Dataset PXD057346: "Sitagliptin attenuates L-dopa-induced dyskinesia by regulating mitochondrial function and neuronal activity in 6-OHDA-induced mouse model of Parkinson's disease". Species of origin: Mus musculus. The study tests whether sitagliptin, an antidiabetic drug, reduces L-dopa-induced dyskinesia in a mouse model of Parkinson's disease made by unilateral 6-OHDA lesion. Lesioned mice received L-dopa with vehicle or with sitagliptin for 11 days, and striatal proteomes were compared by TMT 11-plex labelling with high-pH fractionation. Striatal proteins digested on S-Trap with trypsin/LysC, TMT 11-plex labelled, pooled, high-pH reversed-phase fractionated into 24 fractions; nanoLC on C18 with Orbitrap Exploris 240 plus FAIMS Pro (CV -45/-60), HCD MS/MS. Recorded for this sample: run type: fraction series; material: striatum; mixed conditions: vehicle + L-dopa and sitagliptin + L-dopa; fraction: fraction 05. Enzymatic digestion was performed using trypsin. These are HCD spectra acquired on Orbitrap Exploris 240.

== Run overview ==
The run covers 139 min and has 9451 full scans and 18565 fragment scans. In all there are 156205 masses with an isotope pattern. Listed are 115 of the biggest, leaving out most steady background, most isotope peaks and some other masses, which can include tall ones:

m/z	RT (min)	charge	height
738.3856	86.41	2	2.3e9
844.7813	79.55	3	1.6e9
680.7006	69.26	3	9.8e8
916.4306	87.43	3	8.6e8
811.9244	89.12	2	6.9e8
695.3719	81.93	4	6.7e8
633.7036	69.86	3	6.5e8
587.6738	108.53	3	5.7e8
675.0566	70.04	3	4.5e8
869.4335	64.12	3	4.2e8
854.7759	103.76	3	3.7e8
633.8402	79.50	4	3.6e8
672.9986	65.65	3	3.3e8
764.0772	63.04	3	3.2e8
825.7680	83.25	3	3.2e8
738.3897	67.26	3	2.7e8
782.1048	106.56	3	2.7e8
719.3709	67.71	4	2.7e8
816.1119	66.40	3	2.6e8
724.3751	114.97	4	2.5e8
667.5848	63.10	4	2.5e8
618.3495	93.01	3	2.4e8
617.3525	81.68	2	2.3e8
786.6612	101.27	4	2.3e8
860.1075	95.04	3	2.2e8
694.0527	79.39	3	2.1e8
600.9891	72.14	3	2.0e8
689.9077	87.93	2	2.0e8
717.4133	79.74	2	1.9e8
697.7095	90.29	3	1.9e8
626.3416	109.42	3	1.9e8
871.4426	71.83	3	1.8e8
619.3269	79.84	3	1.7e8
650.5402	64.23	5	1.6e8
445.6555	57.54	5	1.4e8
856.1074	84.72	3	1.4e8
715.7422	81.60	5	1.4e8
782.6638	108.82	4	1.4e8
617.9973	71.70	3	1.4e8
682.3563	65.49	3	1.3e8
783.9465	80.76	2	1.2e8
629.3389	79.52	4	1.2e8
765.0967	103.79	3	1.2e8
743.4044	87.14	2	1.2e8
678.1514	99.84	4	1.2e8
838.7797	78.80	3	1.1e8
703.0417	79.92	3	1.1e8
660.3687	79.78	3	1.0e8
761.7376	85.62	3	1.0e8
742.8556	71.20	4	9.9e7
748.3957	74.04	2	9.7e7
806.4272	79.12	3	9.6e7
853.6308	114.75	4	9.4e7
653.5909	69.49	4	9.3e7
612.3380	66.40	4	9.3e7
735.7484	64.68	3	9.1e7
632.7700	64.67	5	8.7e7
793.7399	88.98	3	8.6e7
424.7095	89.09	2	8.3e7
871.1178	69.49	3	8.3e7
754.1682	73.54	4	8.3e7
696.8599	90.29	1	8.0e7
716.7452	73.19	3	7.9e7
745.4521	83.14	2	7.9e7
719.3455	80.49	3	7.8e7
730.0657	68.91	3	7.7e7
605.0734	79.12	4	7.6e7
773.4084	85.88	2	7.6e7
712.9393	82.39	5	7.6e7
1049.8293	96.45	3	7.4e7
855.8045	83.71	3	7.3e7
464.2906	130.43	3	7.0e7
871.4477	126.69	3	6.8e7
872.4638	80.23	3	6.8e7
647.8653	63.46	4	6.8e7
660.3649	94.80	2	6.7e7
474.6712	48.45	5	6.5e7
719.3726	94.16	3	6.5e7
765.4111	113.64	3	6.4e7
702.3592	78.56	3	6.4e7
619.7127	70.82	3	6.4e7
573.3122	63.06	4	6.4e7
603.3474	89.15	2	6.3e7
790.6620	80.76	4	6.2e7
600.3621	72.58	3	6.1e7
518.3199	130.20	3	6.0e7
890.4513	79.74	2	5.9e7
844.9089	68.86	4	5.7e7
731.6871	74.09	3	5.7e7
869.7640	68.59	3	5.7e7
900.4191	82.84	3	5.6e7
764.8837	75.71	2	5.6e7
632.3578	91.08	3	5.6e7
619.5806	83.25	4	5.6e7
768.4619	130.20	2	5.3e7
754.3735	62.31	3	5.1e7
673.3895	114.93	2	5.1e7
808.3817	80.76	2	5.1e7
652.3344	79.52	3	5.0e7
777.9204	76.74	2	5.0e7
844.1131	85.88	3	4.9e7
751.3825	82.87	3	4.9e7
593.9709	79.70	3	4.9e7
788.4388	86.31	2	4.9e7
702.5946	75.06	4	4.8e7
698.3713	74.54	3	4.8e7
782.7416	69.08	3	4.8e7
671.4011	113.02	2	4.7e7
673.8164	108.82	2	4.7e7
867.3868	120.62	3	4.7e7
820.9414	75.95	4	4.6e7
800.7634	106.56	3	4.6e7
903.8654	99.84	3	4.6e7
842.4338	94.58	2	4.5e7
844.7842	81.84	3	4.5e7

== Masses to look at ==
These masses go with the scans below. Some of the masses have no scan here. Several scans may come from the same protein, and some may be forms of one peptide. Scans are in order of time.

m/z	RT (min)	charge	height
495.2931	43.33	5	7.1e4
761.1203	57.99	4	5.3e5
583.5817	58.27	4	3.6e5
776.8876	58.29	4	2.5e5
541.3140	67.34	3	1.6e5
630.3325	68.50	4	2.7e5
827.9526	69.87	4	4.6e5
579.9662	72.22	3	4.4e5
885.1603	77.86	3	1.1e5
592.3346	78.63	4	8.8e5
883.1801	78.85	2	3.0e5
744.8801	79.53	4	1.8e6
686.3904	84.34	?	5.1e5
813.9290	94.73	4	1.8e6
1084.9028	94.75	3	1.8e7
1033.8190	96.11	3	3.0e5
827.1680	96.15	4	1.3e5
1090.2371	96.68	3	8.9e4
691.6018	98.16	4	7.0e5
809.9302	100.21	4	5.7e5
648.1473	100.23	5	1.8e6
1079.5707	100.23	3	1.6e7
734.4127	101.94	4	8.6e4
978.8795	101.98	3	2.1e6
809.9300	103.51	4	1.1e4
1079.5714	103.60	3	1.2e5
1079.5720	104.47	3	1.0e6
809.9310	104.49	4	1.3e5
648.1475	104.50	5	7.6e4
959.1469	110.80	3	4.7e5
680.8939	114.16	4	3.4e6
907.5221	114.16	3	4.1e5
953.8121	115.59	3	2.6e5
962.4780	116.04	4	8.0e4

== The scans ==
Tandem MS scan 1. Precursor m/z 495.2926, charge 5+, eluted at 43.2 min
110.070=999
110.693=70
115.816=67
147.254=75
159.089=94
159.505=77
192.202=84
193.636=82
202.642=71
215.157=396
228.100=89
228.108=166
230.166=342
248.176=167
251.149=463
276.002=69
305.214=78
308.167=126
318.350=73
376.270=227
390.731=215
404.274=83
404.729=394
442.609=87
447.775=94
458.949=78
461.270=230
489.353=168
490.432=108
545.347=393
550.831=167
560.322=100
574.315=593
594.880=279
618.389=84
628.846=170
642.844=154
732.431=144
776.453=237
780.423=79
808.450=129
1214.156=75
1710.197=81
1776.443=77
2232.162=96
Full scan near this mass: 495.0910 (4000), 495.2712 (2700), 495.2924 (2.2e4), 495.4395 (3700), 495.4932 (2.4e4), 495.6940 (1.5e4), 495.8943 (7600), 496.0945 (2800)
Fragment annotation: -
Top hit: no reliable match

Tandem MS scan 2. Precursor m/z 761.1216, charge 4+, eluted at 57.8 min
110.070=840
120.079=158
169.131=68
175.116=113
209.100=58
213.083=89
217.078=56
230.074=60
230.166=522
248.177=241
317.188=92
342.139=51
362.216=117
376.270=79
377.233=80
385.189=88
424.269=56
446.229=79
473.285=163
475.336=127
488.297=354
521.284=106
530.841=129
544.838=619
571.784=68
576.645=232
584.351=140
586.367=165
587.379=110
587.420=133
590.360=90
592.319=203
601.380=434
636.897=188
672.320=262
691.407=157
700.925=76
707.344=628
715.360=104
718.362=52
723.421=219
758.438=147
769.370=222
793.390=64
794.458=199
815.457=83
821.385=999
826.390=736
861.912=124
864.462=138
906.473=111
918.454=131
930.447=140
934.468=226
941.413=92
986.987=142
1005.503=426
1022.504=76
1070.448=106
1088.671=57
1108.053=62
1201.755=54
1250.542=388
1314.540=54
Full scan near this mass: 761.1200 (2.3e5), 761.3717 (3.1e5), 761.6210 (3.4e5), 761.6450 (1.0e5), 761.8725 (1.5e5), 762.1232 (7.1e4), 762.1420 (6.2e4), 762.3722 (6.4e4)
Fragment annotation:
y1+ +R 175.12
y3+ +AA 317.19
y4+ +E 446.23
y6+ +PE 672.32
y7+ +P 769.37
y7++ 385.19
y8+ +G 826.39
y9+ +D 941.41
y10+ +E 1070.45
y12+ +PM[Oxidation] 1314.54
b1+ +[TMT6plex]-F 377.23
b3+ +GS 521.28
b4+ +A 592.32
b5+ +D 707.34
b6+ +N 821.39
b7+ +I 934.47
b8+ +A 1005.50
b9++ +H 571.78
b12++ +LK[TMT6plex]D 864.46
b12+++ 576.65
y12-CH4SO+ 1250.54
a6+ 793.39
a7+ 906.47
int. AH 209.10
int. DP 213.08
int. DN 230.07
int. K[TMT6plex]D 473.29
int. LK[TMT6plex]D 586.37
int. HLK[TMT6plex]D 723.42
immonium H 110.07
immonium F 120.08
tag ion 230.17
Top hit: [TMT6plex]-FGSADNIAHLK[TMT6plex]DPM[Oxidation]EDGPPEEAAR
Chance of being right: 99%

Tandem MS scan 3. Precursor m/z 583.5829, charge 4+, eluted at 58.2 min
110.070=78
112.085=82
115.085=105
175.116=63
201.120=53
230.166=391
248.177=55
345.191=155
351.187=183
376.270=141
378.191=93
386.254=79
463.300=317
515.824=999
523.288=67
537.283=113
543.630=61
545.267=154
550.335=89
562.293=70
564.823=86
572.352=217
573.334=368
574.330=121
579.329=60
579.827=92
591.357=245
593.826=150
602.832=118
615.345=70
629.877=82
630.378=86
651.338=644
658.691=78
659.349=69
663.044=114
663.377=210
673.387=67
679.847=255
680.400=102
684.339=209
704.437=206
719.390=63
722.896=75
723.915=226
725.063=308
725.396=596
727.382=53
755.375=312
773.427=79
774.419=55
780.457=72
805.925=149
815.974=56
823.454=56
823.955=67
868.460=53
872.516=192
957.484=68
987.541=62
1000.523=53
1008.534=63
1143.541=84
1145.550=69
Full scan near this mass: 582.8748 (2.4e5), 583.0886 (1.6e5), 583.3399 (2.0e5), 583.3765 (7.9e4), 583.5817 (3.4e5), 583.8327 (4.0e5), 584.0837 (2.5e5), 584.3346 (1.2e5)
Fragment annotation:
y1+ +K[TMT6plex] 376.27
y2+ +S 463.30
y3+ +Q 591.36
y4+ +L 704.44
y7++ +GLR 515.82
y8++ +N[Deamidated] 573.33
y9++ +L 629.88
y10++ +T 680.40
y11++ +S 723.92
y12++ +I 780.46
y13++ +A 815.97
y16+++ +AER 663.04
b1+ +[TMT6plex]-D 345.19
b3+ +AE 545.27
b4++ +R 351.19
b8++ 537.28
b9++ +L 593.83
b10++ +N[Deamidated] 651.34
b11++ +G 679.85
y3-NH3+ 574.33
y8-NH3++ 564.82
b4-NH3+ 684.34
b5-NH3+ 755.38
b5-NH3++ 378.19
b6-NH3+ 868.46
b12-H2O++ 727.38
b13-NH3++ 805.93
precursor-NH3++++ 579.33
int. IS 201.12
immonium R-NH3 112.09
tag ion 230.17
y9++ isotope 630.38
y16+++ isotope 663.38
Top hit: [TMT6plex]-DAERAISTLN[Deamidated]GLRLQSK[TMT6plex]
Chance of being right: 99%

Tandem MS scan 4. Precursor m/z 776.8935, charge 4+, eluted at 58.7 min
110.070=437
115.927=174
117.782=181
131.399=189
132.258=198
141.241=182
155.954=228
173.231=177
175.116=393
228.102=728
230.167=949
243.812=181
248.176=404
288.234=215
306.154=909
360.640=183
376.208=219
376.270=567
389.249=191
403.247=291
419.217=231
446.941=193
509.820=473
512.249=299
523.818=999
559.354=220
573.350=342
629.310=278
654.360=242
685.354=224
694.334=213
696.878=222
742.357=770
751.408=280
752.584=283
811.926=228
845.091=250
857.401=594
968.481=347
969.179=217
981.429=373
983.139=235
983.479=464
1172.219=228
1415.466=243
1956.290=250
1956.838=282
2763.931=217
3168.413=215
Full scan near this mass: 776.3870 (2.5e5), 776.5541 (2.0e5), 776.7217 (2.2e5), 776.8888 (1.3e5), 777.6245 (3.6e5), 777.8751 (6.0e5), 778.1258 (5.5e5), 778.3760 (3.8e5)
Fragment annotation:
y1+ +R 175.12
y2+ +M 306.15
y11++ 629.31
y13++ +PE 742.36
y15++ +TE 857.40
b3++ +[TMT6plex]-K[TMT6plex]MS 403.25
b5++ +LQ 523.82
b6++ +V 573.35
y8-NH3+ 968.48
tag ion 230.17
Top hit: [TMT6plex]-K[TMT6plex]MSLQVMDTEPEGQSPPRSIEMR
Chance of being right: 90%

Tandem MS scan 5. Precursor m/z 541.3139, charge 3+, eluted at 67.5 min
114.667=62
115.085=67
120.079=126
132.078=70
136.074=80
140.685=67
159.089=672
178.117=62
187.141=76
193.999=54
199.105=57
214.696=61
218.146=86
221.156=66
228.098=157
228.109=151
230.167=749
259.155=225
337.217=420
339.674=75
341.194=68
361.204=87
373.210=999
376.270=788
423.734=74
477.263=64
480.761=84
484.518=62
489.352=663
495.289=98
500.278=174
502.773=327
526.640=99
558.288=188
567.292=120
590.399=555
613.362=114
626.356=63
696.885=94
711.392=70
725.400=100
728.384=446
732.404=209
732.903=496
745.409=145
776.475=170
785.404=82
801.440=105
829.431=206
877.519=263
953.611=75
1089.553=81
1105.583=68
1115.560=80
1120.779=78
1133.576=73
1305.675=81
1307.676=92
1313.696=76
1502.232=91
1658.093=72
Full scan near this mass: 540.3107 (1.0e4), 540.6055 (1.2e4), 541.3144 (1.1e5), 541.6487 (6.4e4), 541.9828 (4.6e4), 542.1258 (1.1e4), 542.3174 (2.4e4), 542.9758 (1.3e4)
Fragment annotation:
y1+ +K[TMT6plex] 376.27
y2+ +L 489.35
y3+ +T 590.40
y4+ +W 776.48
y5+ +T 877.52
b1+ +[TMT6plex]-M 361.20
b2++ +R 259.16
b4+ +LD 745.41
b4++ 373.21
b5++ +T 423.73
b7+ +WT 1133.58
b7++ 567.29
b2-NH3+ 500.28
b3-NH3+ 613.36
b4-NH3+ 728.38
b5-NH3+ 829.43
b7-H2O+ 1115.56
b7-H2O++ 558.29
a7+ 1105.58
immonium W 159.09
tag ion 230.17
Top hit: [TMT6plex]-MRLDTWTLK[TMT6plex]
Chance of being right: 99%

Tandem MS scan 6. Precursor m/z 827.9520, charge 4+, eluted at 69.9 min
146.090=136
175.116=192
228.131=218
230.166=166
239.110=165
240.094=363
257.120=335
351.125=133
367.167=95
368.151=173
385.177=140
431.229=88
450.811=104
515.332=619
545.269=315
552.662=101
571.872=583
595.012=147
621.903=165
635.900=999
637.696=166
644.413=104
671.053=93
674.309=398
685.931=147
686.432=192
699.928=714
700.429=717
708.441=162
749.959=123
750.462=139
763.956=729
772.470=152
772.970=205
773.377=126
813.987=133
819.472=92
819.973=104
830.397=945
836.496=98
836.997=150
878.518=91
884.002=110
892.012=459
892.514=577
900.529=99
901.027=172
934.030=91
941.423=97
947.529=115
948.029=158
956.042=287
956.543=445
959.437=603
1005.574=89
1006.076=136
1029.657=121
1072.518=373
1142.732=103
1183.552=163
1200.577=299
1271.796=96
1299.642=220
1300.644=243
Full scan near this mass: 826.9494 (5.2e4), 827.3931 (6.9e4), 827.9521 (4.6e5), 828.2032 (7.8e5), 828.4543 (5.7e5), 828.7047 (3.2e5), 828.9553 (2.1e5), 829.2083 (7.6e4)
Fragment annotation:
y1+ +R 175.12
y4+ +ANA 431.23
y5+ +N 545.27
y6+ +E 674.31
y7+ +V 773.38
y8+ +G 830.40
y9+ +E 959.44
y10+ +L 1072.52
y11+ +Q 1200.58
y12+ +V 1299.64
b4++ 450.81
b5+ +E 1029.66
b5++ 515.33
b6+ +L 1142.73
b6++ 571.87
b7++ +Q 635.90
b8++ +Q 699.93
b9++ +Q 763.96
b11++ +QQ 892.01
b12++ +Q 956.04
b13++ +V 1005.57
y9-H2O+ 941.42
y11-NH3+ 1183.55
b10-NH3++ 819.47
b12-NH3++ 947.53
int. QV 228.13
int. QQ 257.12
int. QQQ 385.18
tag ion 230.17
b8++ isotope 700.43
b10-NH3++ isotope 819.97
b11++ isotope 892.51
b12-NH3++ isotope 948.03
b12++ isotope 956.54
b13++ isotope 1006.08
y12+ isotope 1300.64
Top hit: [TMT6plex]-VTK[TMT6plex]LELQQQQQQVVQLEGVENANAR
Chance of being right: 99%

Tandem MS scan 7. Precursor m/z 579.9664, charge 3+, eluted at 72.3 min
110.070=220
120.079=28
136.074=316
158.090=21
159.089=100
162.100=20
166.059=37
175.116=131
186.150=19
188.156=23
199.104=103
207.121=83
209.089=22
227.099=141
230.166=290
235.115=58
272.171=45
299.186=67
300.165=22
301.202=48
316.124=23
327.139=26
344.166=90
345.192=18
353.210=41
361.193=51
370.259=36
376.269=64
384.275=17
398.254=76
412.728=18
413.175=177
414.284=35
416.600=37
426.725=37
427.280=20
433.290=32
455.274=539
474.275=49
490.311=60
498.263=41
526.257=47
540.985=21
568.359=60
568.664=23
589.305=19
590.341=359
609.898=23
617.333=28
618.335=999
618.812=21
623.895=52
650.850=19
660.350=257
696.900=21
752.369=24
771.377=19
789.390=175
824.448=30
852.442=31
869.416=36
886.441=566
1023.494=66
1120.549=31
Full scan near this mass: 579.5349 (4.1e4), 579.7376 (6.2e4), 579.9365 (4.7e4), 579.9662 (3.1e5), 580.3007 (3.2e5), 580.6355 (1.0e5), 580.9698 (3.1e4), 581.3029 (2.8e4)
Fragment annotation:
y1+ +R 175.12
y2+ +W 361.19
y3+ +I 474.28
y4+ +W 660.35
y5+ +E 789.39
y6+ +P 886.44
y7+ +H 1023.49
y8+ +P 1120.55
b1+ +[TMT6plex]-S[Dehydrated] 299.19
b2+ +V 398.25
b3+ +G 455.27
b4+ +Y 618.34
b6+ +PH 852.44
b6++ 426.73
y1-NH3+ 158.09
y2-NH3+ 344.17
y5-H2O+ 771.38
y6-NH3+ 869.42
a2+ 370.26
a3+ 427.28
a4+ 590.34
a6+ 824.45
int. PE-CO 199.10
int. PH-CO 207.12
int. PE-H2O 209.09
int. PE 227.10
int. PH 235.12
int. WI-CO 272.17
int. WI 300.17
int. EW 316.12
int. PEW 413.18
int. PEWI 526.26
immonium H 110.07
immonium Y 136.07
immonium W 159.09
tag ion 230.17
Top hit: [TMT6plex]-S[Dehydrated]VGYPHPEWIWR
Chance of being right: 90%

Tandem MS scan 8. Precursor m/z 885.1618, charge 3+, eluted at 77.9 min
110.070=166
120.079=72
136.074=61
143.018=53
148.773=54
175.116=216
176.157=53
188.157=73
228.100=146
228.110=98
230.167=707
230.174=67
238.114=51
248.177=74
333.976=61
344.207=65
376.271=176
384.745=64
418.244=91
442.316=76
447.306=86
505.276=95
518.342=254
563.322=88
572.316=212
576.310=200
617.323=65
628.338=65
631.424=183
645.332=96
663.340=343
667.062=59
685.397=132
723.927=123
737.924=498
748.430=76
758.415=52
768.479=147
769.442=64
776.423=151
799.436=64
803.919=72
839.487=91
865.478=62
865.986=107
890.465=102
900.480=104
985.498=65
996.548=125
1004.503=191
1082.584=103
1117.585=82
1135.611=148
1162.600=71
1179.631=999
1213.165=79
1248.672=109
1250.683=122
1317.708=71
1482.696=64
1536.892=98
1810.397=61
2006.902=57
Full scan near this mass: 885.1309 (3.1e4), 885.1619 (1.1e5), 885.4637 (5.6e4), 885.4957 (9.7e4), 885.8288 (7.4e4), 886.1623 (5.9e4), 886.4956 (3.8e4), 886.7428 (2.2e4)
Fragment annotation:
y1+ +R 175.12
y4+ +FQI 563.32
y9+ 1082.58
y10+ +P 1179.63
y11+ +K[TMT6plex] 1536.89
b2+ +[TMT6plex]-ST 418.24
b3+ +S 505.28
b4+ +A 576.31
b5+ +S 663.34
b6+ +I 776.42
b7+ +N 890.47
b8+ +N 1004.50
b9+ +L 1117.59
b10++ +K[TMT6plex] 737.92
b13++ +PGT 865.48
b15++ +VY 996.55
y10-NH3+ 1162.60
b5-H2O+ 645.33
b6-H2O+ 758.42
a6+ 748.43
int. PGTVYV 617.32
immonium F 120.08
immonium Y 136.07
tag ion 230.17
b13++ isotope 865.99
Top hit: [TMT6plex]-STSASINNLK[TMT6plex]PGTVYVFQIR
Chance of being right: 99%

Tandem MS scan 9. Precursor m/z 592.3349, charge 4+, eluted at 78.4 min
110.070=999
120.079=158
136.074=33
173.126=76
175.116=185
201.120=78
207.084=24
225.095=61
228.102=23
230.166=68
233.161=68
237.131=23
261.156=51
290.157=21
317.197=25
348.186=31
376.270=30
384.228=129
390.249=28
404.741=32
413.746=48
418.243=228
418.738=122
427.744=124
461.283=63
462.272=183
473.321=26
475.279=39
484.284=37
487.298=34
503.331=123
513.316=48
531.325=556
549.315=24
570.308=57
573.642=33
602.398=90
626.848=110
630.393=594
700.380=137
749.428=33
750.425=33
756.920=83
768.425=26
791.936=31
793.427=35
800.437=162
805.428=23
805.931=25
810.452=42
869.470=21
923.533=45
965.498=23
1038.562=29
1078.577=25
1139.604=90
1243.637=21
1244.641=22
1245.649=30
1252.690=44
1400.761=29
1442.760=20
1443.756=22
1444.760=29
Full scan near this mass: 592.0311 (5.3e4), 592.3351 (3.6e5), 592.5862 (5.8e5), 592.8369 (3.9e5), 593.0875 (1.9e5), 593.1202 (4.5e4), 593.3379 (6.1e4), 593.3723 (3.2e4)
Fragment annotation:
y1+ +R 175.12
y4+ +YK[TMT6plex]D 810.45
y5+ +L 923.53
y5++ 462.27
y6+ +D 1038.56
y7+ +T 1139.60
y7++ 570.31
y8+ +L 1252.69
y8++ 626.85
y9++ +F 700.38
y10++ +L 756.92
y11++ +S 800.44
b1+ +[TMT6plex]-S 317.20
b2+ +T 418.24
b3+ +L 531.33
b4+ +V 630.39
b5++ +H 384.23
b6++ +S 427.74
b7++ +L 484.28
y4-NH3+ 793.43
b3-H2O+ 513.32
b6-H2O++ 418.74
b7-H2O++ 475.28
a2+ 390.25
a3+ 503.33
a4+ 602.40
int. SL-CO 173.13
int. SL 201.12
int. HS-H2O 207.08
int. HS 225.10
int. LF-CO 233.16
int. VH 237.13
int. LF 261.16
int. SLF 348.19
int. DLYK[TMT6plex] 749.43
immonium H 110.07
immonium F 120.08
immonium Y 136.07
tag ion 230.17
Top hit: [TMT6plex]-STLVHSLFLTDLYK[TMT6plex]DR
Chance of being right: 99%

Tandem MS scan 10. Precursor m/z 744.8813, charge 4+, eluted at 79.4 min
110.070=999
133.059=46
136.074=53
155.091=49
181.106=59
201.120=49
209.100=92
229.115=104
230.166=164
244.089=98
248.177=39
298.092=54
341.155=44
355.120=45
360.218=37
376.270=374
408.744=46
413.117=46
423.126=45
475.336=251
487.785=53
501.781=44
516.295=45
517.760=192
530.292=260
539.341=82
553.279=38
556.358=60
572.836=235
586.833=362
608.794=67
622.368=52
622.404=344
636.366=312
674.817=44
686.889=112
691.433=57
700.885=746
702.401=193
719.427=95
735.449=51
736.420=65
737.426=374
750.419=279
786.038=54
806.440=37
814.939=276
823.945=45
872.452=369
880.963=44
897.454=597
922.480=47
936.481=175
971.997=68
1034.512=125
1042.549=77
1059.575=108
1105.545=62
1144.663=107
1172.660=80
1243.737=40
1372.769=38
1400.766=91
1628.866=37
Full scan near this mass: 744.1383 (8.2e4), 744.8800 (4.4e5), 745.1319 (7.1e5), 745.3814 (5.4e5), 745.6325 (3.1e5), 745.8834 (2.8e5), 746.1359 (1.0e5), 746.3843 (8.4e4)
Fragment annotation:
y1+ +K[TMT6plex] 376.27
y2+ +V 475.34
y3+ +F 622.40
y4+ +D 737.43
y5+ +C[Carbamidomethyl] 897.45
y6+ +H 1034.51
y6++ 517.76
y7+ +A 1105.55
y7++ 553.28
y9++ +N[Deamidated]Q 674.82
b4+ 719.43
b4++ 360.22
b5++ +P 408.74
b6++ +W 501.78
b7+ +G 1059.58
b7++ 530.29
b8+ +I 1172.66
b8++ 586.83
b9++ +V 636.37
b10+ +E 1400.77
b10++ 700.89
b11++ +V 750.42
b12+ +E 1628.87
b12++ 814.94
b13++ +N[Deamidated] 872.45
b14++ +Q 936.48
b15++ +A 972.00
y8-NH3++ 608.79
b3-NH3+ 539.34
b4-NH3+ 702.40
b7-NH3+ 1042.55
a4+ 691.43
a8+ 1144.66
a10+ 1372.77
int. AH-CO 181.11
int. VE-CO 201.12
int. AH 209.10
int. VE 229.12
int. N[Deamidated]Q 244.09
int. HC[Carbamidomethyl] 298.09
int. PWG 341.16
int. HC[Carbamidomethyl]D 413.12
int. C[Carbamidomethyl]DF 423.13
immonium H 110.07
immonium Y 136.07
tag ion 230.17
Top hit: [TMT6plex]-GRLYPWGIVEVEN[Deamidated]QAHC[Carbamidomethyl]DFVK[TMT6plex]
Chance of being right: 98%

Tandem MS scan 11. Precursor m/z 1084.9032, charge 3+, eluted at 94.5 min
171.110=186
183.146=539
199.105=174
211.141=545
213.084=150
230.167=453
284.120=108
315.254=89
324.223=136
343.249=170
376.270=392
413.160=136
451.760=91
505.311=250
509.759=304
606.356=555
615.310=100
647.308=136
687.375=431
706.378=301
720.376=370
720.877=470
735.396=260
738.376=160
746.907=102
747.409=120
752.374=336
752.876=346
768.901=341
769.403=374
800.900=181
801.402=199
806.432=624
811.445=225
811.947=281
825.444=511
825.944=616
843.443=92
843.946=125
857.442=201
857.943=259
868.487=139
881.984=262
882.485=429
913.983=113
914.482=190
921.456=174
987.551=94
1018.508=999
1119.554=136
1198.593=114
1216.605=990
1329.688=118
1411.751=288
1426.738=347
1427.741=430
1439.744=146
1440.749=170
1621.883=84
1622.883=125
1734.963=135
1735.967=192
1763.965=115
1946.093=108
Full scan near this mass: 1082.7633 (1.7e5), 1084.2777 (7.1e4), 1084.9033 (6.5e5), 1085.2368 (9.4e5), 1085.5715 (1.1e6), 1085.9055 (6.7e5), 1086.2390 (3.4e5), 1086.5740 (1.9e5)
Fragment annotation:
y1+ +K[TMT6plex] 376.27
y2+ +E 505.31
y3+ +T 606.36
y4+ +E 735.40
y5+ +A 806.43
y6+ +D 921.46
y7+ +P 1018.51
y7++ 509.76
y8+ +T 1119.55
y9+ +P 1216.61
y10+ +L 1329.69
y11+ +P 1426.74
b1+ +[TMT6plex]-L 343.25
b4+ +TQD 687.38
b9++ 647.31
b11++ +PI 752.37
b12++ +P 800.90
b13++ +I 857.44
b14++ +L 913.98
y9-H2O+ 1198.59
b11-CH4SO+ 1439.74
a1+ 315.25
int. PDA 284.12
int. IPI 324.22
int. PDAE 413.16
tag ion 230.17
b11++ isotope 752.88
b12++ isotope 801.40
b13++ isotope 857.94
b14++ isotope 914.48
y11+ isotope 1427.74
b11-CH4SO+ isotope 1440.75
Top hit: [TMT6plex]-LTQDSRM[Oxidation]ESPIPILPLPTPDAETEK[TMT6plex]
Chance of being right: 99%

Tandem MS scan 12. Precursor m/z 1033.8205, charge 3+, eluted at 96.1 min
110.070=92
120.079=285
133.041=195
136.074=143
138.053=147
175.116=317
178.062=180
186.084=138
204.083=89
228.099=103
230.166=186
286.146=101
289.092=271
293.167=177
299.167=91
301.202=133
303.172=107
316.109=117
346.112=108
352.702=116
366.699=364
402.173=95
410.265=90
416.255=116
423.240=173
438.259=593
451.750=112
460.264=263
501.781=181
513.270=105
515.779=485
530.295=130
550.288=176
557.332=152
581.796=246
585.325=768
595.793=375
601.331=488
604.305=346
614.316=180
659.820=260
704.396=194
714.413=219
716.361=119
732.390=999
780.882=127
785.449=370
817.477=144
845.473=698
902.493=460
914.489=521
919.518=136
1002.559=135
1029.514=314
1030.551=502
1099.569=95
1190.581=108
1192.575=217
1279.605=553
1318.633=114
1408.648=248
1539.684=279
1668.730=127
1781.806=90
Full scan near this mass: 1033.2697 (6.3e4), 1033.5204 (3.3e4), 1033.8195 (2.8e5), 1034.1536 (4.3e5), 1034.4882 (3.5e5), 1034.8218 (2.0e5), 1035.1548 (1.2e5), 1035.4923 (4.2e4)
Fragment annotation:
y1+ +R 175.12
y2+ +Q 303.17
y3+ +L 416.26
y4+ +N 530.30
y5+ +A 601.33
y6+ +I 714.41
y7+ +A 785.45
y8+ +E 914.49
y9+ +D 1029.51
y10+ +Y 1192.58
y11+ +S 1279.61
y12+ +E 1408.65
y13+ +M 1539.68
y14+ +E 1668.73
y15+ +L 1781.81
b1+ +[TMT6plex]-A 301.20
b2+ +H 438.26
b3+ +F 585.33
b3++ 293.17
b4+ +F 732.39
b4++ 366.70
b5+ +L 845.47
b5++ 423.24
b6+ +G 902.49
b6++ 451.75
b7+ +Q 1030.55
b7++ 515.78
b8+ +C[Carbamidomethyl] 1190.58
b8++ 595.79
b9+ +Q 1318.63
b9++ 659.82
b10++ +L 716.36
b11++ +E 780.88
y2-NH3+ 286.15
y4-NH3+ 513.27
a2+ 410.27
a3+ 557.33
a4+ 704.40
a5+ 817.48
a7+ 1002.56
int. GQ 186.08
int. QC[Carbamidomethyl] 289.09
int. LGQ 299.17
int. DEA 316.11
int. GQC[Carbamidomethyl] 346.11
int. C[Carbamidomethyl]QL 402.17
immonium H 110.07
immonium F 120.08
immonium C(cam) 133.04
immonium Y 136.07
tag ion 230.17
Top hit: [TMT6plex]-AHFFLGQC[Carbamidomethyl]QLEMESYDEAIANLQR
Chance of being right: 99%

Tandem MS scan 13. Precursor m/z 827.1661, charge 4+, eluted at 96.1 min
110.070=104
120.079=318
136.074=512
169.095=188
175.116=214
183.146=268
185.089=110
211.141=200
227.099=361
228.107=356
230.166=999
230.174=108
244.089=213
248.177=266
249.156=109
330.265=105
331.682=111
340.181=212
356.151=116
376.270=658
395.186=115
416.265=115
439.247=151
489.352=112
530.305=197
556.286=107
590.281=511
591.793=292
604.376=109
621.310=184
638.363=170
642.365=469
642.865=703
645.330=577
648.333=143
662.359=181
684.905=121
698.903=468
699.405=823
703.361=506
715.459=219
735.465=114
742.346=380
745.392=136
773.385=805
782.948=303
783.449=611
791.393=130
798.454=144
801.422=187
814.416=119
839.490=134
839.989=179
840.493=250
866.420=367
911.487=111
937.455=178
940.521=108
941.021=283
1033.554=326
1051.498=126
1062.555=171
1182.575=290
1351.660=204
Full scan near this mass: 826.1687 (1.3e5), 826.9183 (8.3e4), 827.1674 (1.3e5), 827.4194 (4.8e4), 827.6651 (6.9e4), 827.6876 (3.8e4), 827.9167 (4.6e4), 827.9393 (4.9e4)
Fragment annotation:
y1+ +R 175.12
y5+ 590.28
y6+ +L 703.36
y7+ +Y 866.42
y8+ +A 937.46
y9+ +N 1051.50
b2+ +[TMT6plex]-YY 556.29
b4+ +AD 742.35
b7++ +IAK[TMT6plex] 642.37
b8++ +L 698.90
b10++ +PA 782.95
b11++ +I 839.49
b13++ +SD 940.52
immonium Y 136.07
tag ion 230.17
b7++ isotope 642.87
b8++ isotope 699.41
b10++ isotope 783.45
b11++ isotope 839.99
b11++ 2nd isotope 840.49
b13++ isotope 941.02
Top hit: [TMT6plex]-YYADIAK[TMT6plex]LPAISDQDMNAYLAEQSR picked at isotope +1
Chance of being right: 70%
Runners-up: [TMT6plex]-YYADIAK[TMT6plex]LPAISDQ[Deamidated]DMNAYLAEQSR 20%
Deamidation and a 13C precursor both add about 1 Da.

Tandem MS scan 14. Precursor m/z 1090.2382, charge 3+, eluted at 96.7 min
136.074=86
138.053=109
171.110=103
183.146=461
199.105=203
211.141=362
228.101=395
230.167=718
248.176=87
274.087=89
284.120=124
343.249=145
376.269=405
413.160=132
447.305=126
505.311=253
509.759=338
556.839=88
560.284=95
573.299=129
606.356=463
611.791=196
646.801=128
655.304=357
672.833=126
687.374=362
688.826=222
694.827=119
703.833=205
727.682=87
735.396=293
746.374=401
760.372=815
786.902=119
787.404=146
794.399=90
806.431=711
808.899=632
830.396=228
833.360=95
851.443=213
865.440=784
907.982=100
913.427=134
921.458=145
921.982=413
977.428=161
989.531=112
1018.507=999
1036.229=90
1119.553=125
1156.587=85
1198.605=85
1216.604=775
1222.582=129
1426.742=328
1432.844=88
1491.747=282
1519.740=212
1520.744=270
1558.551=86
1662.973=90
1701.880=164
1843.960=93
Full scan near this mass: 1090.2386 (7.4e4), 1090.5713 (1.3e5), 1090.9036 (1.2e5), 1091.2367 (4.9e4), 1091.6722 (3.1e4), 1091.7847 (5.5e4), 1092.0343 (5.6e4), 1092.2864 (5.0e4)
Against scan 11, this peptide measures about 16.01 Da heavier. Recurring here: that scan's y4+, y5+, y6+, y7+, y7++, y8+, y9+ and y11+. Moved by the same mass, divided by the ion's charge: that scan's b9++ to 655.30, b11++ to 760.37, b12++ to 808.90, b13++ to 865.44, b14++ to 921.98.
Fragment annotation:
y1+ +K[TMT6plex] 376.27
y2+ +E 505.31
y3+ +T 606.36
y4+ +E 735.40
y5+ +A 806.43
y6+ +D 921.46
y7+ +P 1018.51
y7++ 509.76
y8+ +T 1119.55
y8++ 560.28
y9+ +P 1216.60
y11+ +PL 1426.74
b1+ +[TMT6plex]-L 343.25
b4+ +TQD 687.37
b8+ 1222.58
b8++ 611.79
b9++ +S 655.30
b10++ +P 703.83
b11+ +I 1519.74
b11++ 760.37
b12++ +P 808.90
b13++ +I 865.44
b14++ +L 921.98
y9-H2O+ 1198.61
b10-H2O++ 694.83
a11+ 1491.75
int. PT-CO 171.11
int. PI-CO 183.15
int. PT 199.11
int. PI 211.14
int. PDA 284.12
int. PDAE 413.16
tag ion 230.17
b11+ isotope 1520.74
Top hit: [TMT6plex]-LTQDSRM[Dioxidation]ESPIPILPLPTPDAETEK[TMT6plex]
Chance of being right: 85%

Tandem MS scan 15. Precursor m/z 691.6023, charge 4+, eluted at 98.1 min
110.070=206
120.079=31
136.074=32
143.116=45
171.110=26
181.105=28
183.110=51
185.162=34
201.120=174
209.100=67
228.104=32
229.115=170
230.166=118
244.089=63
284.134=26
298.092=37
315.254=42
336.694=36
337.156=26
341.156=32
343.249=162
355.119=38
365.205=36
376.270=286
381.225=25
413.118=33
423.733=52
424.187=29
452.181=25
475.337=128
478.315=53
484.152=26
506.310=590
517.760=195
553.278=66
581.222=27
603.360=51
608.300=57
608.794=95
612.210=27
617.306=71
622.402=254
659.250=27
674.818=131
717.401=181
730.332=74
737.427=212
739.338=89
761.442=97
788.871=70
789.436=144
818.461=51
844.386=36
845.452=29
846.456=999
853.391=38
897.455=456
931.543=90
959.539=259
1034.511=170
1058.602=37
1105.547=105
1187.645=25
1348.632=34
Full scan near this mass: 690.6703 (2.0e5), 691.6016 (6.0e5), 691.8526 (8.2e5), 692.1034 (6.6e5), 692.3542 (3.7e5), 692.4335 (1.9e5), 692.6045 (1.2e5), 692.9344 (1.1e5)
Compared with scan 10, the neutral mass is about 213.12 Da lighter. The peaks in common include scan 10's y3+, y4+, y5+, y6+, y6++, y7+, y7++ and y9++. Moved by the same mass: scan 10's b4+ to 506.31 (b2+ here), b7+ to 846.46 (b5+ here), b8+ to 959.54 (b6+ here), b10+ to 1187.65 (b8+ here).
Fragment annotation:
y1+ +K[TMT6plex] 376.27
y2+ +V 475.34
y3+ +F 622.40
y4+ +D 737.43
y5+ +C[Carbamidomethyl] 897.46
y6+ +H 1034.51
y6++ 517.76
y7+ +A 1105.55
y7++ 553.28
y8++ +Q 617.31
y9+ +N[Deamidated] 1348.63
y9++ 674.82
y10++ +E 739.34
y11++ +V 788.87
y12++ +E 853.39
b1+ +[TMT6plex]-L 343.25
b2+ +Y 506.31
b3+ +P 603.36
b4+ +W 789.44
b5+ +G 846.46
b6+ +I 959.54
b7+ +V 1058.60
b8+ +E 1187.65
y8-H2O++ 608.30
y8-NH3++ 608.79
y10-H2O++ 730.33
y12-H2O++ 844.39
a1+ 315.25
a2+ 478.32
a4+ 761.44
a5+ 818.46
a6+ 931.54
int. GI-CO 143.12
int. GI 171.11
int. AH-CO 181.11
int. VE-CO 201.12
int. AH 209.10
int. VE 229.12
int. N[Deamidated]Q 244.09
int. PW 284.13
int. HC[Carbamidomethyl] 298.09
int. QAH 337.16
int. PWG 341.16
int. HC[Carbamidomethyl]D 413.12
int. N[Deamidated]QAH 452.18
int. AHC[Carbamidomethyl]D 484.15
immonium H 110.07
immonium F 120.08
immonium Y 136.07
tag ion 230.17
Top hit: [TMT6plex]-LYPWGIVEVEN[Deamidated]QAHC[Carbamidomethyl]DFVK[TMT6plex]
Chance of being right: 98%

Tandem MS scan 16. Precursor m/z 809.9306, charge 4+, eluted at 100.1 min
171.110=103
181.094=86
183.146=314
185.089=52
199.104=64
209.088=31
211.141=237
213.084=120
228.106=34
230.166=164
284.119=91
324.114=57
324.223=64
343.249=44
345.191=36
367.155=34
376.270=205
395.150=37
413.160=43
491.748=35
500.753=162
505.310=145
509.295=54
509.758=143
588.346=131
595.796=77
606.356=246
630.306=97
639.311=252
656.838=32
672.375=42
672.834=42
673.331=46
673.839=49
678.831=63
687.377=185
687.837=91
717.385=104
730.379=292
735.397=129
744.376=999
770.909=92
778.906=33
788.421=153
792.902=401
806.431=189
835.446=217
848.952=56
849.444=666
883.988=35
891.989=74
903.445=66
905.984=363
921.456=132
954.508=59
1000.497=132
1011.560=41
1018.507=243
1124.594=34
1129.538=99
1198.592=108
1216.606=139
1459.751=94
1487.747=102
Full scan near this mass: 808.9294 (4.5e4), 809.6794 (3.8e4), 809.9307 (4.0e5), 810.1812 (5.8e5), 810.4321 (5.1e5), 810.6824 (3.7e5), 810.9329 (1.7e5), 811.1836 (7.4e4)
Compared with scan 11, the neutral mass is about 15.99 Da lighter. Shared peaks include scan 11's y2+, y3+, y4+, y5+, y6+, y7+, y7++ and y9+. Shifted by that mass, divided by the ion's charge: that scan's b9++ to 639.31, b11++ to 744.38, b12++ to 792.90, b13++ to 849.44, b14++ to 905.98.
Fragment annotation:
y1+ +K[TMT6plex] 376.27
y2+ +E 505.31
y3+ +T 606.36
y4+ +E 735.40
y5+ +A 806.43
y6+ +D 921.46
y7+ +P 1018.51
y7++ 509.76
y9+ +PT 1216.61
b1+ +[TMT6plex]-L 343.25
b4+ +TQD 687.38
b8++ 595.80
b9++ +S 639.31
b10++ +P 687.84
b11+ +I 1487.75
b11++ 744.38
b12++ +P 792.90
b13++ +I 849.44
b14++ +L 905.98
b15++ +P 954.51
y3-H2O+ 588.35
y4-H2O+ 717.39
y5-H2O+ 788.42
y6-H2O+ 903.45
y7-H2O+ 1000.50
y7-H2O++ 500.75
y9-H2O+ 1198.59
y10-NH3++ 656.84
b9-H2O++ 630.31
b10-H2O++ 678.83
a11+ 1459.75
int. PT-CO 171.11
int. PT-H2O 181.09
int. PI-CO 183.15
int. SP 185.09
int. PT 199.10
int. PI 211.14
int. PD 213.08
int. PDA 284.12
int. IPI 324.22
int. PDAE 413.16
tag ion 230.17
Top hit: [TMT6plex]-LTQDSRMESPIPILPLPTPDAETEK[TMT6plex]
Chance of being right: 99%

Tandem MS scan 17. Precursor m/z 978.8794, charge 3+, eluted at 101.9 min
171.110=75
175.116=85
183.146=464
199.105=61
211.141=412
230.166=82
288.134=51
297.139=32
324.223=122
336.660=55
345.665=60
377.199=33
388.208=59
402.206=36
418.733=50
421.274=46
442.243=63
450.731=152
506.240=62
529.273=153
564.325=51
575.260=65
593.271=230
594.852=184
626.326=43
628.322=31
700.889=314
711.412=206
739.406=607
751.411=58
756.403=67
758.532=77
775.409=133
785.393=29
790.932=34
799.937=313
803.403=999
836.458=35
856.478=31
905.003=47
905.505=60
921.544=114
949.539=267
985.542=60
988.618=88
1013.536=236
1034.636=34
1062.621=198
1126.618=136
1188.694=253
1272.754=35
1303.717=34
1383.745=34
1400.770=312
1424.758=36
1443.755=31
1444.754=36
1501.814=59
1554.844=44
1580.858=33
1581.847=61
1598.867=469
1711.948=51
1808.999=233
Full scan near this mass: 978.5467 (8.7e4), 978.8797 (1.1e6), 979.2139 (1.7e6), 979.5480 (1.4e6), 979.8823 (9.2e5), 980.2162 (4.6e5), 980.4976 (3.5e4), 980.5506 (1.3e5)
Fragment annotation:
y1+ +R 175.12
y4+ +K[TMT6plex]LI 758.53
y6+ +TE 988.62
y8+ +AE 1188.69
y8++ 594.85
y9+ +D 1303.72
y10+ +P 1400.77
y10++ 700.89
y11+ +T 1501.81
y11++ 751.41
y12+ +P 1598.87
y12++ 799.94
y13+ +L 1711.95
y13++ 856.48
y14+ +P 1809.00
y14++ 905.00
b1+ +[TMT6plex]-M[Oxidation] 377.20
b2+ +E 506.24
b3+ +S 593.27
b5+ +PI 803.40
b7+ +PI 1013.54
b8+ +L 1126.62
y10-NH3+ 1383.75
y12-H2O+ 1580.86
y12-NH3+ 1581.85
y12-H2O++ 790.93
b2-CH4SO+ 442.24
b3-CH4SO+ 529.27
b3-H2O+ 575.26
b4-CH4SO+ 626.33
b5-CH4SO+ 739.41
b5-H2O+ 785.39
b6-CH4SO+ 836.46
b7-CH4SO+ 949.54
b8-CH4SO+ 1062.62
b10-CH4SO+ 1272.75
a5+ 775.41
a7+ 985.54
int. PT-CO 171.11
int. PI-CO 183.15
int. PT 199.11
int. PI 211.14
int. IPI 324.22
int. PIPI 421.27
tag ion 230.17
y14++ isotope 905.51
Top hit: [TMT6plex]-M[Oxidation]ESPIPILPLPTPDAETEK[TMT6plex]LIR
Chance of being right: 99%

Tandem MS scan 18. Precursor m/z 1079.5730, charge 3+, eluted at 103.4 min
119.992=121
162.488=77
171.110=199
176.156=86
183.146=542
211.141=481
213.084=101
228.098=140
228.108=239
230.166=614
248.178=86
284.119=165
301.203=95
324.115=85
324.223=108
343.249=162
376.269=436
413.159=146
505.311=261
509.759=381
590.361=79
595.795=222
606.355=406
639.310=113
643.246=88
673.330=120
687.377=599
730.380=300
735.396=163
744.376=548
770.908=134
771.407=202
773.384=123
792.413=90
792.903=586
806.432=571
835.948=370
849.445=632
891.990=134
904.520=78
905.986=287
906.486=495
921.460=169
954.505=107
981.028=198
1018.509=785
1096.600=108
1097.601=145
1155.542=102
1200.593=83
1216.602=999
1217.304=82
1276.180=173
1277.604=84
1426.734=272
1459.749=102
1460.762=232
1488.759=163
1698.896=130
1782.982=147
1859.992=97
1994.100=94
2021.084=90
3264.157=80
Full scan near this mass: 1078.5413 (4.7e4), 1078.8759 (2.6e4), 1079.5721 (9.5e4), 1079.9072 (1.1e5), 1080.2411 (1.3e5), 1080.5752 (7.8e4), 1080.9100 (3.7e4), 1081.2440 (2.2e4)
The same neutral mass as scan 16, at another charge, but 3 min later. Recurring here: that scan's y2+, y3+, y4+, y5+, y6+, y7+, y7++ and y9+.
Fragment annotation:
y1+ +K[TMT6plex] 376.27
y2+ +E 505.31
y3+ +T 606.36
y4+ +E 735.40
y5+ +A 806.43
y6+ +D 921.46
y7+ +P 1018.51
y7++ 509.76
y9+ +PT 1216.60
y11+ +PL 1426.73
b1+ +[TMT6plex]-L 343.25
b4+ +TQD 687.38
b8++ 595.80
b9+ +S 1277.60
b9++ 639.31
b11++ +PI 744.38
b12++ +P 792.90
b13++ +I 849.45
b14++ +L 905.99
b15++ +P 954.51
b16+ +L 2021.08
int. PI-CO 183.15
int. PI 211.14
int. PD 213.08
int. PDA 284.12
int. IPI 324.22
int. PDAE 413.16
int. PDAETE 643.25
tag ion 230.17
b14++ isotope 906.49
Top hit: [TMT6plex]-LTQDSRMESPIPILPLPTPDAETEK[TMT6plex]
Chance of being right: 99%

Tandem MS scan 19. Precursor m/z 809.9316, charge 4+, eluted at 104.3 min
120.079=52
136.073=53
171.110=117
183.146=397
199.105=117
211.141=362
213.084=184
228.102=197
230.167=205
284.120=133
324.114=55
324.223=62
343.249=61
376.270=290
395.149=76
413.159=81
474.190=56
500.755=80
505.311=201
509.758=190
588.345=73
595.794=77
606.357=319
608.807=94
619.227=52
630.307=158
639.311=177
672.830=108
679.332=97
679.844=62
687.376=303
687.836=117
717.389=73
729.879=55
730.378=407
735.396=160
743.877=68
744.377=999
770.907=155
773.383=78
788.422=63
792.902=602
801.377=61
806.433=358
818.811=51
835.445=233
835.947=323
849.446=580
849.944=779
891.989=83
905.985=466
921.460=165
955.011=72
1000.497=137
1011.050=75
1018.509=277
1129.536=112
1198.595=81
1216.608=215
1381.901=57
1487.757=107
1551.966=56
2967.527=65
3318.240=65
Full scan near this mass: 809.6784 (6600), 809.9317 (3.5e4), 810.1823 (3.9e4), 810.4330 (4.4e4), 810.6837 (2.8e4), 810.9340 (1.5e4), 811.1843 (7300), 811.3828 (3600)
Same neutral mass as scan 18, at another charge. Shared peaks include scan 18's y2+, y3+, y4+, y5+, y6+, y7+, y7++ and y9+.
Fragment annotation:
y1+ +K[TMT6plex] 376.27
y2+ +E 505.31
y3+ +T 606.36
y4+ +E 735.40
y5+ +A 806.43
y6+ +D 921.46
y7+ +P 1018.51
y7++ 509.76
y9+ +PT 1216.61
y9++ 608.81
b1+ +[TMT6plex]-L 343.25
b4+ +TQD 687.38
b8++ 595.79
b9++ +S 639.31
b10++ +P 687.84
b11+ +I 1487.76
b11++ 744.38
b12++ +P 792.90
b13++ +I 849.45
b14++ +L 905.99
b16++ +PL 1011.05
y3-H2O+ 588.35
y4-H2O+ 717.39
y5-H2O+ 788.42
y7-H2O+ 1000.50
y7-H2O++ 500.76
y9-H2O+ 1198.60
b9-H2O++ 630.31
int. PT-CO 171.11
int. PI-CO 183.15
int. PT 199.11
int. PI 211.14
int. PD 213.08
int. PDA 284.12
int. IPI 324.22
int. PDAE 413.16
tag ion 230.17
b13++ isotope 849.94
Top hit: [TMT6plex]-LTQDSRMESPIPILPLPTPDAETEK[TMT6plex]
Chance of being right: 99%

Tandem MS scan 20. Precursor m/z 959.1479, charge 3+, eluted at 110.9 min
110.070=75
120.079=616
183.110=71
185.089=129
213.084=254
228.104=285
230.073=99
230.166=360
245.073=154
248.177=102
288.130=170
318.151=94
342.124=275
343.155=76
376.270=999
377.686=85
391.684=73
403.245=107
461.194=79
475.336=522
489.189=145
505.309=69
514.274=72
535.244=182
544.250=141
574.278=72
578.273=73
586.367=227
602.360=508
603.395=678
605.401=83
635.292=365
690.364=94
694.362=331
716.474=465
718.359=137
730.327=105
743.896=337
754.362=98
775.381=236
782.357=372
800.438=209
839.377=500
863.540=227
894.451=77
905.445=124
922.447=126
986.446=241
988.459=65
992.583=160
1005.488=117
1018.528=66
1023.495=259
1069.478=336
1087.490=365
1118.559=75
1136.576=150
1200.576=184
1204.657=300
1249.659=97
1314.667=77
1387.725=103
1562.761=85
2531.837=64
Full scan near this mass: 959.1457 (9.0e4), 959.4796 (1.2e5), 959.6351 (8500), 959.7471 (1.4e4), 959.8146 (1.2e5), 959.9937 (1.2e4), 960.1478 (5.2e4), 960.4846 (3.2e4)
Fragment annotation:
y1+ +K[TMT6plex] 376.27
y2+ +V 475.34
y3+ +Q 603.40
y4+ +L 716.47
y5+ +F 863.54
y6+ +E 992.58
y8+ +PD 1204.66
y12+ 1562.76
b3+ +[TMT6plex]-SNM[Oxidation] 578.27
b4+ +G 635.29
b5+ +F 782.36
b6+ +G 839.38
b7+ +F 986.45
b8+ +T 1087.49
b9+ +I 1200.58
y3-NH3+ 586.37
b3-CH4SO+ 514.27
b5-CH4SO+ 718.36
b6-CH4SO+ 775.38
b7-CH4SO+ 922.45
b8-CH4SO+ 1023.50
b8-H2O+ 1069.48
b9-CH4SO+ 1136.58
b10-CH4SO+ 1249.66
a2+ 403.25
a5+ 754.36
int. PD-CO 185.09
int. PD 213.08
int. GGD 230.07
int. DE 245.07
int. DEP 342.12
int. IGGD 343.16
int. PDEF 489.19
int. PDEFLQ 730.33
immonium F 120.08
tag ion 230.17
Top hit: [TMT6plex]-SNM[Oxidation]GFGFTIIGGDEPDEFLQVK[TMT6plex]
Chance of being right: 99%

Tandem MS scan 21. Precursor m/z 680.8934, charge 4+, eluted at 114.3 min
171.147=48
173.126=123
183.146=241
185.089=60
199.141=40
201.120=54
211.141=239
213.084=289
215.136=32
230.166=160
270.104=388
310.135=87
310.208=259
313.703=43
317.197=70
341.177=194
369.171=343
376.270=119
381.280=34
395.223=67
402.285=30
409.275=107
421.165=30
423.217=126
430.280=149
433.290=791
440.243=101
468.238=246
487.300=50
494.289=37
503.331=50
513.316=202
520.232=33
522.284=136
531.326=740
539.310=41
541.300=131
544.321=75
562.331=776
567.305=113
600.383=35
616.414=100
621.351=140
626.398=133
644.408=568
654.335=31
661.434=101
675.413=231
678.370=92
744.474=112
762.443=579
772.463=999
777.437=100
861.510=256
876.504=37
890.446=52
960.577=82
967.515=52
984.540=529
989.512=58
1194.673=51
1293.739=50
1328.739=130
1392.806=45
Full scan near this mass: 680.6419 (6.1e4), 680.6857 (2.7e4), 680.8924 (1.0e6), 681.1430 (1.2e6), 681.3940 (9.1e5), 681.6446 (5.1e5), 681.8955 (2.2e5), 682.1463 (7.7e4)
Fragment annotation:
y1+ +K[TMT6plex] 376.27
y2+ +G 433.29
y3+ +E 562.33
y4+ +L 675.41
y5+ +S 762.44
y6+ +V 861.51
y7+ +V 960.58
y11+ 1328.74
b1+ +[TMT6plex]-S 317.20
b2+ +L 430.28
b3+ +T 531.33
b4+ +I 644.41
b5+ +Q 772.46
b7+ +PD 984.54
b9+ +PI 1194.67
b10+ +V 1293.74
b11+ +V 1392.81
y3-H2O+ 544.32
b3-H2O+ 513.32
b4-H2O+ 626.40
b7-NH3+ 967.52
a2+ 402.29
a3+ 503.33
a4+ 616.41
a5+ 744.47
int. VV-CO 171.15
int. SL-CO 173.13
int. PI-CO 183.15
int. PD-CO 185.09
int. VV 199.14
int. SL 201.12
int. PI 211.14
int. PD 213.08
int. LT 215.14
int. PGD 270.10
int. PDP 310.14
int. PIV 310.21
int. VPGD 369.17
int. PIVV 409.28
int. PDPI 423.22
int. TIQP 440.24
int. PGDVV 468.24
int. PDPIV 522.28
int. PGDVVV 567.31
int. PDPIVV 621.35
tag ion 230.17
Top hit: [TMT6plex]-SLTIQPDPIVVPGDVVVSLEGK[TMT6plex]
Chance of being right: 99%

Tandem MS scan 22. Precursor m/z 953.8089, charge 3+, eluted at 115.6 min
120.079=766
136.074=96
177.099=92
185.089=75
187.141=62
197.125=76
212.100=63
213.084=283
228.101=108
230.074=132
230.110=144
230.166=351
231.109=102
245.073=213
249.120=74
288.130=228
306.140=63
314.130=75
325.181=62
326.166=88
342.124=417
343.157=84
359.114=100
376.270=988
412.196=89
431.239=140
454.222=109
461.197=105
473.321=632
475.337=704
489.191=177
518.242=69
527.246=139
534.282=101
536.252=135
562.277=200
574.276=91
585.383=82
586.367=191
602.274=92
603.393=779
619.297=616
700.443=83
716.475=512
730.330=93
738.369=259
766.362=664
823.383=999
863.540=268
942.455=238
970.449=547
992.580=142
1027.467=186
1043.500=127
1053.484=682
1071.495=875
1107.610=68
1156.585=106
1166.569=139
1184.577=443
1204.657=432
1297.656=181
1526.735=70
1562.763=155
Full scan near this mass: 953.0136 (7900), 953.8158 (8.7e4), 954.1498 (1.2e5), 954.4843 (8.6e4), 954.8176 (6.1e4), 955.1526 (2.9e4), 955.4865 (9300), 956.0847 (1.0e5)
Against scan 20, this peptide measures about 16.02 Da lighter. The peaks in common include scan 20's y1+, y2+, y3+, y4+, y5+, y6+, y8+ and y12+. Shifted by that mass: that scan's b7+ to 970.45, b8+ to 1071.50, b9+ to 1184.58.
Fragment annotation:
y1+ +K[TMT6plex] 376.27
y2+ +V 475.34
y3+ +Q 603.39
y4+ +L 716.48
y5+ +F 863.54
y6+ +E 992.58
y7+ +D 1107.61
y8+ +P 1204.66
y12+ 1562.76
b2+ +[TMT6plex]-SN 431.24
b3+ +M 562.28
b4+ +G 619.30
b5+ +F 766.36
b6+ +G 823.38
b7+ +F 970.45
b8+ +T 1071.50
b9+ +I 1184.58
b10+ +I 1297.66
b13+ +GGD 1526.74
y3-H2O+ 585.38
y3-NH3+ 586.37
b4-NH3+ 602.27
b8-H2O+ 1053.48
b9-H2O+ 1166.57
a3+ 534.28
a5+ 738.37
a7+ 942.46
a8+ 1043.50
a9+ 1156.59
int. PD-CO 185.09
int. PD 213.08
int. GGD 230.07
int. FT-H2O 231.11
int. DE 245.07
int. FT 249.12
int. GFT-H2O 288.13
int. GFT 306.14
int. DEP 342.12
int. IGGD 343.16
int. GGDE 359.11
int. PDEF 489.19
int. PDEFLQ 730.33
immonium F 120.08
tag ion 230.17
Top hit: [TMT6plex]-SNMGFGFTIIGGDEPDEFLQVK[TMT6plex]
Chance of being right: 99%

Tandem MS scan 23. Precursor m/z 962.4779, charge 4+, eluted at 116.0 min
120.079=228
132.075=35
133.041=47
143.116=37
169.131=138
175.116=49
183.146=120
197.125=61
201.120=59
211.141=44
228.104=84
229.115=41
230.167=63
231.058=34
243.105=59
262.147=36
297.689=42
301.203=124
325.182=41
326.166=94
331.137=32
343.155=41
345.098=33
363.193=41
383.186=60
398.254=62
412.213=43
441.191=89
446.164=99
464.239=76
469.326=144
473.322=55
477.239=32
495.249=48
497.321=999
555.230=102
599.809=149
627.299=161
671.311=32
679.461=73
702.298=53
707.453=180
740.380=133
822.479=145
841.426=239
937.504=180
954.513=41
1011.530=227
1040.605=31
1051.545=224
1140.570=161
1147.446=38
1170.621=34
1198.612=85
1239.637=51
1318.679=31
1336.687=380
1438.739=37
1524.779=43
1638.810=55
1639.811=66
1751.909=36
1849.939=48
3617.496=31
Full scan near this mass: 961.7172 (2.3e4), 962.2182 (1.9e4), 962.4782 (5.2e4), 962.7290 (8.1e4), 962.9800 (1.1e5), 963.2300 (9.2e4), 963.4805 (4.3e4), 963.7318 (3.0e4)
Fragment annotation:
y1+ +R 175.12
y2+ +S 262.15
y3+ +T 363.19
y4+ +T 464.24
y5+ +Y 627.30
y6+ +L 740.38
y7+ +T 841.43
y8+ +L 954.51
y9+ +G 1011.53
y10+ +E 1140.57
y11+ +V 1239.64
y12+ +P 1336.69
y16+ 1638.81
b1+ +[TMT6plex]-A 301.20
b2+ +P 398.25
b3+ +V 497.32
b5+ +PI 707.45
b6+ +D 822.48
b7+ +D 937.50
b8+ +N 1051.55
b9+ +F 1198.61
y7-H2O++ 412.21
y12-H2O+ 1318.68
a3+ 469.33
a5+ 679.46
a9+ 1170.62
int. PV-CO 169.13
int. PI-CO 183.15
int. PV 197.13
int. ID-CO 201.12
int. PI 211.14
int. ID 229.12
int. DD 231.06
int. NQ 243.11
int. PLGG 325.18
int. PID 326.17
int. C[Carbamidomethyl]GL 331.14
int. DIN 343.16
int. DDN 345.10
int. PVEG 383.19
int. PIDD 441.19
int. C[Carbamidomethyl]GLD 446.16
int. PIDDN 555.23
int. PIDDNF 702.30
immonium F 120.08
immonium C(cam) 133.04
tag ion 230.17
y16+ isotope 1639.81
Top hit: [TMT6plex]-APVPIDDNFC[Carbamidomethyl]GLDINQPLGGSTPVEGLTLYTTSR
Chance of being right: 99%

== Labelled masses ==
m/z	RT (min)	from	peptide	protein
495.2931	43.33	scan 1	unassigned	-
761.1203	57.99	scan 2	[TMT6plex]-FGSADNIAHLK[TMT6plex]DPM[Oxidation]EDGPPEEAAR	Tmcc2
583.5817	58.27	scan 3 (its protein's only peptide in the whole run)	[TMT6plex]-DAERAISTLN[Deamidated]GLRLQSK[TMT6plex]	Elavl1 (rests on one peptide)
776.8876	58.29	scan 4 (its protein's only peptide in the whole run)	[TMT6plex]-K[TMT6plex]MSLQVMDTEPEGQSPPRSIEMR	Plppr4 (rests on one peptide)
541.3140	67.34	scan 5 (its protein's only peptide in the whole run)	[TMT6plex]-MRLDTWTLK[TMT6plex]	Mef2d (rests on one peptide)
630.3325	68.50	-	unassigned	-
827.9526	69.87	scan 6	[TMT6plex]-VTK[TMT6plex]LELQQQQQQVVQLEGVENANAR	Tmcc2
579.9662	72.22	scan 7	[TMT6plex]-S[Dehydrated]VGYPHPEWIWR	Nptn
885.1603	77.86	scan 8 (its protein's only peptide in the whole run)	[TMT6plex]-STSASINNLK[TMT6plex]PGTVYVFQIR	Epha7 (rests on one peptide)
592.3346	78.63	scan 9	[TMT6plex]-STLVHSLFLTDLYK[TMT6plex]DR	Septin5
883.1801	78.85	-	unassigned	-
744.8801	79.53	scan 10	[TMT6plex]-GRLYPWGIVEVEN[Deamidated]QAHC[Carbamidomethyl]DFVK[TMT6plex]	Septin5
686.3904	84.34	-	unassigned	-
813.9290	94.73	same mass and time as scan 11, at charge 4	[TMT6plex]-LTQDSRM[Oxidation]ESPIPILPLPTPDAETEK[TMT6plex]	Septin5
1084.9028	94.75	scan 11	[TMT6plex]-LTQDSRM[Oxidation]ESPIPILPLPTPDAETEK[TMT6plex]	Septin5
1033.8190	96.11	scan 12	[TMT6plex]-AHFFLGQC[Carbamidomethyl]QLEMESYDEAIANLQR	Stub1
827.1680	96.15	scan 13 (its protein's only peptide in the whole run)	[TMT6plex]-YYADIAK[TMT6plex]LPAISDQDMNAYLAEQSR picked at isotope +1 (uncertain)	Plxna2 (rests on one peptide)
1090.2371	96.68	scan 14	[TMT6plex]-LTQDSRM[Dioxidation]ESPIPILPLPTPDAETEK[TMT6plex]	Septin5
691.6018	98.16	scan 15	[TMT6plex]-LYPWGIVEVEN[Deamidated]QAHC[Carbamidomethyl]DFVK[TMT6plex]	Septin5
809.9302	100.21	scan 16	[TMT6plex]-LTQDSRMESPIPILPLPTPDAETEK[TMT6plex]	Septin5
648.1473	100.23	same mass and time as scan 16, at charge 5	[TMT6plex]-LTQDSRMESPIPILPLPTPDAETEK[TMT6plex]	Septin5
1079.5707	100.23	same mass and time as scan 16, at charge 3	[TMT6plex]-LTQDSRMESPIPILPLPTPDAETEK[TMT6plex]	Septin5
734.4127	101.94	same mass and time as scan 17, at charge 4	[TMT6plex]-M[Oxidation]ESPIPILPLPTPDAETEK[TMT6plex]LIR	Septin5
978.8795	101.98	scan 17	[TMT6plex]-M[Oxidation]ESPIPILPLPTPDAETEK[TMT6plex]LIR	Septin5
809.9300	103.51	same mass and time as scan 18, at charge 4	[TMT6plex]-LTQDSRMESPIPILPLPTPDAETEK[TMT6plex]	Septin5
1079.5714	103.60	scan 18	[TMT6plex]-LTQDSRMESPIPILPLPTPDAETEK[TMT6plex]	Septin5
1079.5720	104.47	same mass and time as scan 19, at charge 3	[TMT6plex]-LTQDSRMESPIPILPLPTPDAETEK[TMT6plex]	Septin5
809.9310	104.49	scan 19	[TMT6plex]-LTQDSRMESPIPILPLPTPDAETEK[TMT6plex]	Septin5
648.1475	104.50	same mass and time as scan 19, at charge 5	[TMT6plex]-LTQDSRMESPIPILPLPTPDAETEK[TMT6plex]	Septin5
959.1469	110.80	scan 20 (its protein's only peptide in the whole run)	[TMT6plex]-SNM[Oxidation]GFGFTIIGGDEPDEFLQVK[TMT6plex]	Magi2 (rests on one peptide)
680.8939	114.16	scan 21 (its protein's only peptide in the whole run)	[TMT6plex]-SLTIQPDPIVVPGDVVVSLEGK[TMT6plex]	Gm2a (rests on one peptide)
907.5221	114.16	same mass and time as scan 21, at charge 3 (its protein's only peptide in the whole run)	[TMT6plex]-SLTIQPDPIVVPGDVVVSLEGK[TMT6plex]	Gm2a (rests on one peptide)
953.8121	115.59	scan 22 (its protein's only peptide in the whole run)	[TMT6plex]-SNMGFGFTIIGGDEPDEFLQVK[TMT6plex]	Magi2 (rests on one peptide)
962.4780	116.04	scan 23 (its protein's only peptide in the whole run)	[TMT6plex]-APVPIDDNFC[Carbamidomethyl]GLDINQPLGGSTPVEGLTLYTTSR	Plxna2 (rests on one peptide)

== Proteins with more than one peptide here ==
- Scans 2 and 6: 2 peptides of Transmembrane and coiled-coil domains protein 2 (Tmcc2, Q80W04). These scans cover residues 433-456 and 613-637 of its 706 residues.
- Scans 9, 10, 11, 14, 15, 16, 17, 18 and 19: 5 peptides of Septin-5 (Septin5, Q9Z2Q6). These scans cover residues 58-73, 262-282 and 319-346 of its 369 residues.
- Scans 13 and 23: 2 peptides of Plexin-A2 (Plxna2, P70207). These scans cover residues 396-429 and 1814-1838 of its 1894 residues.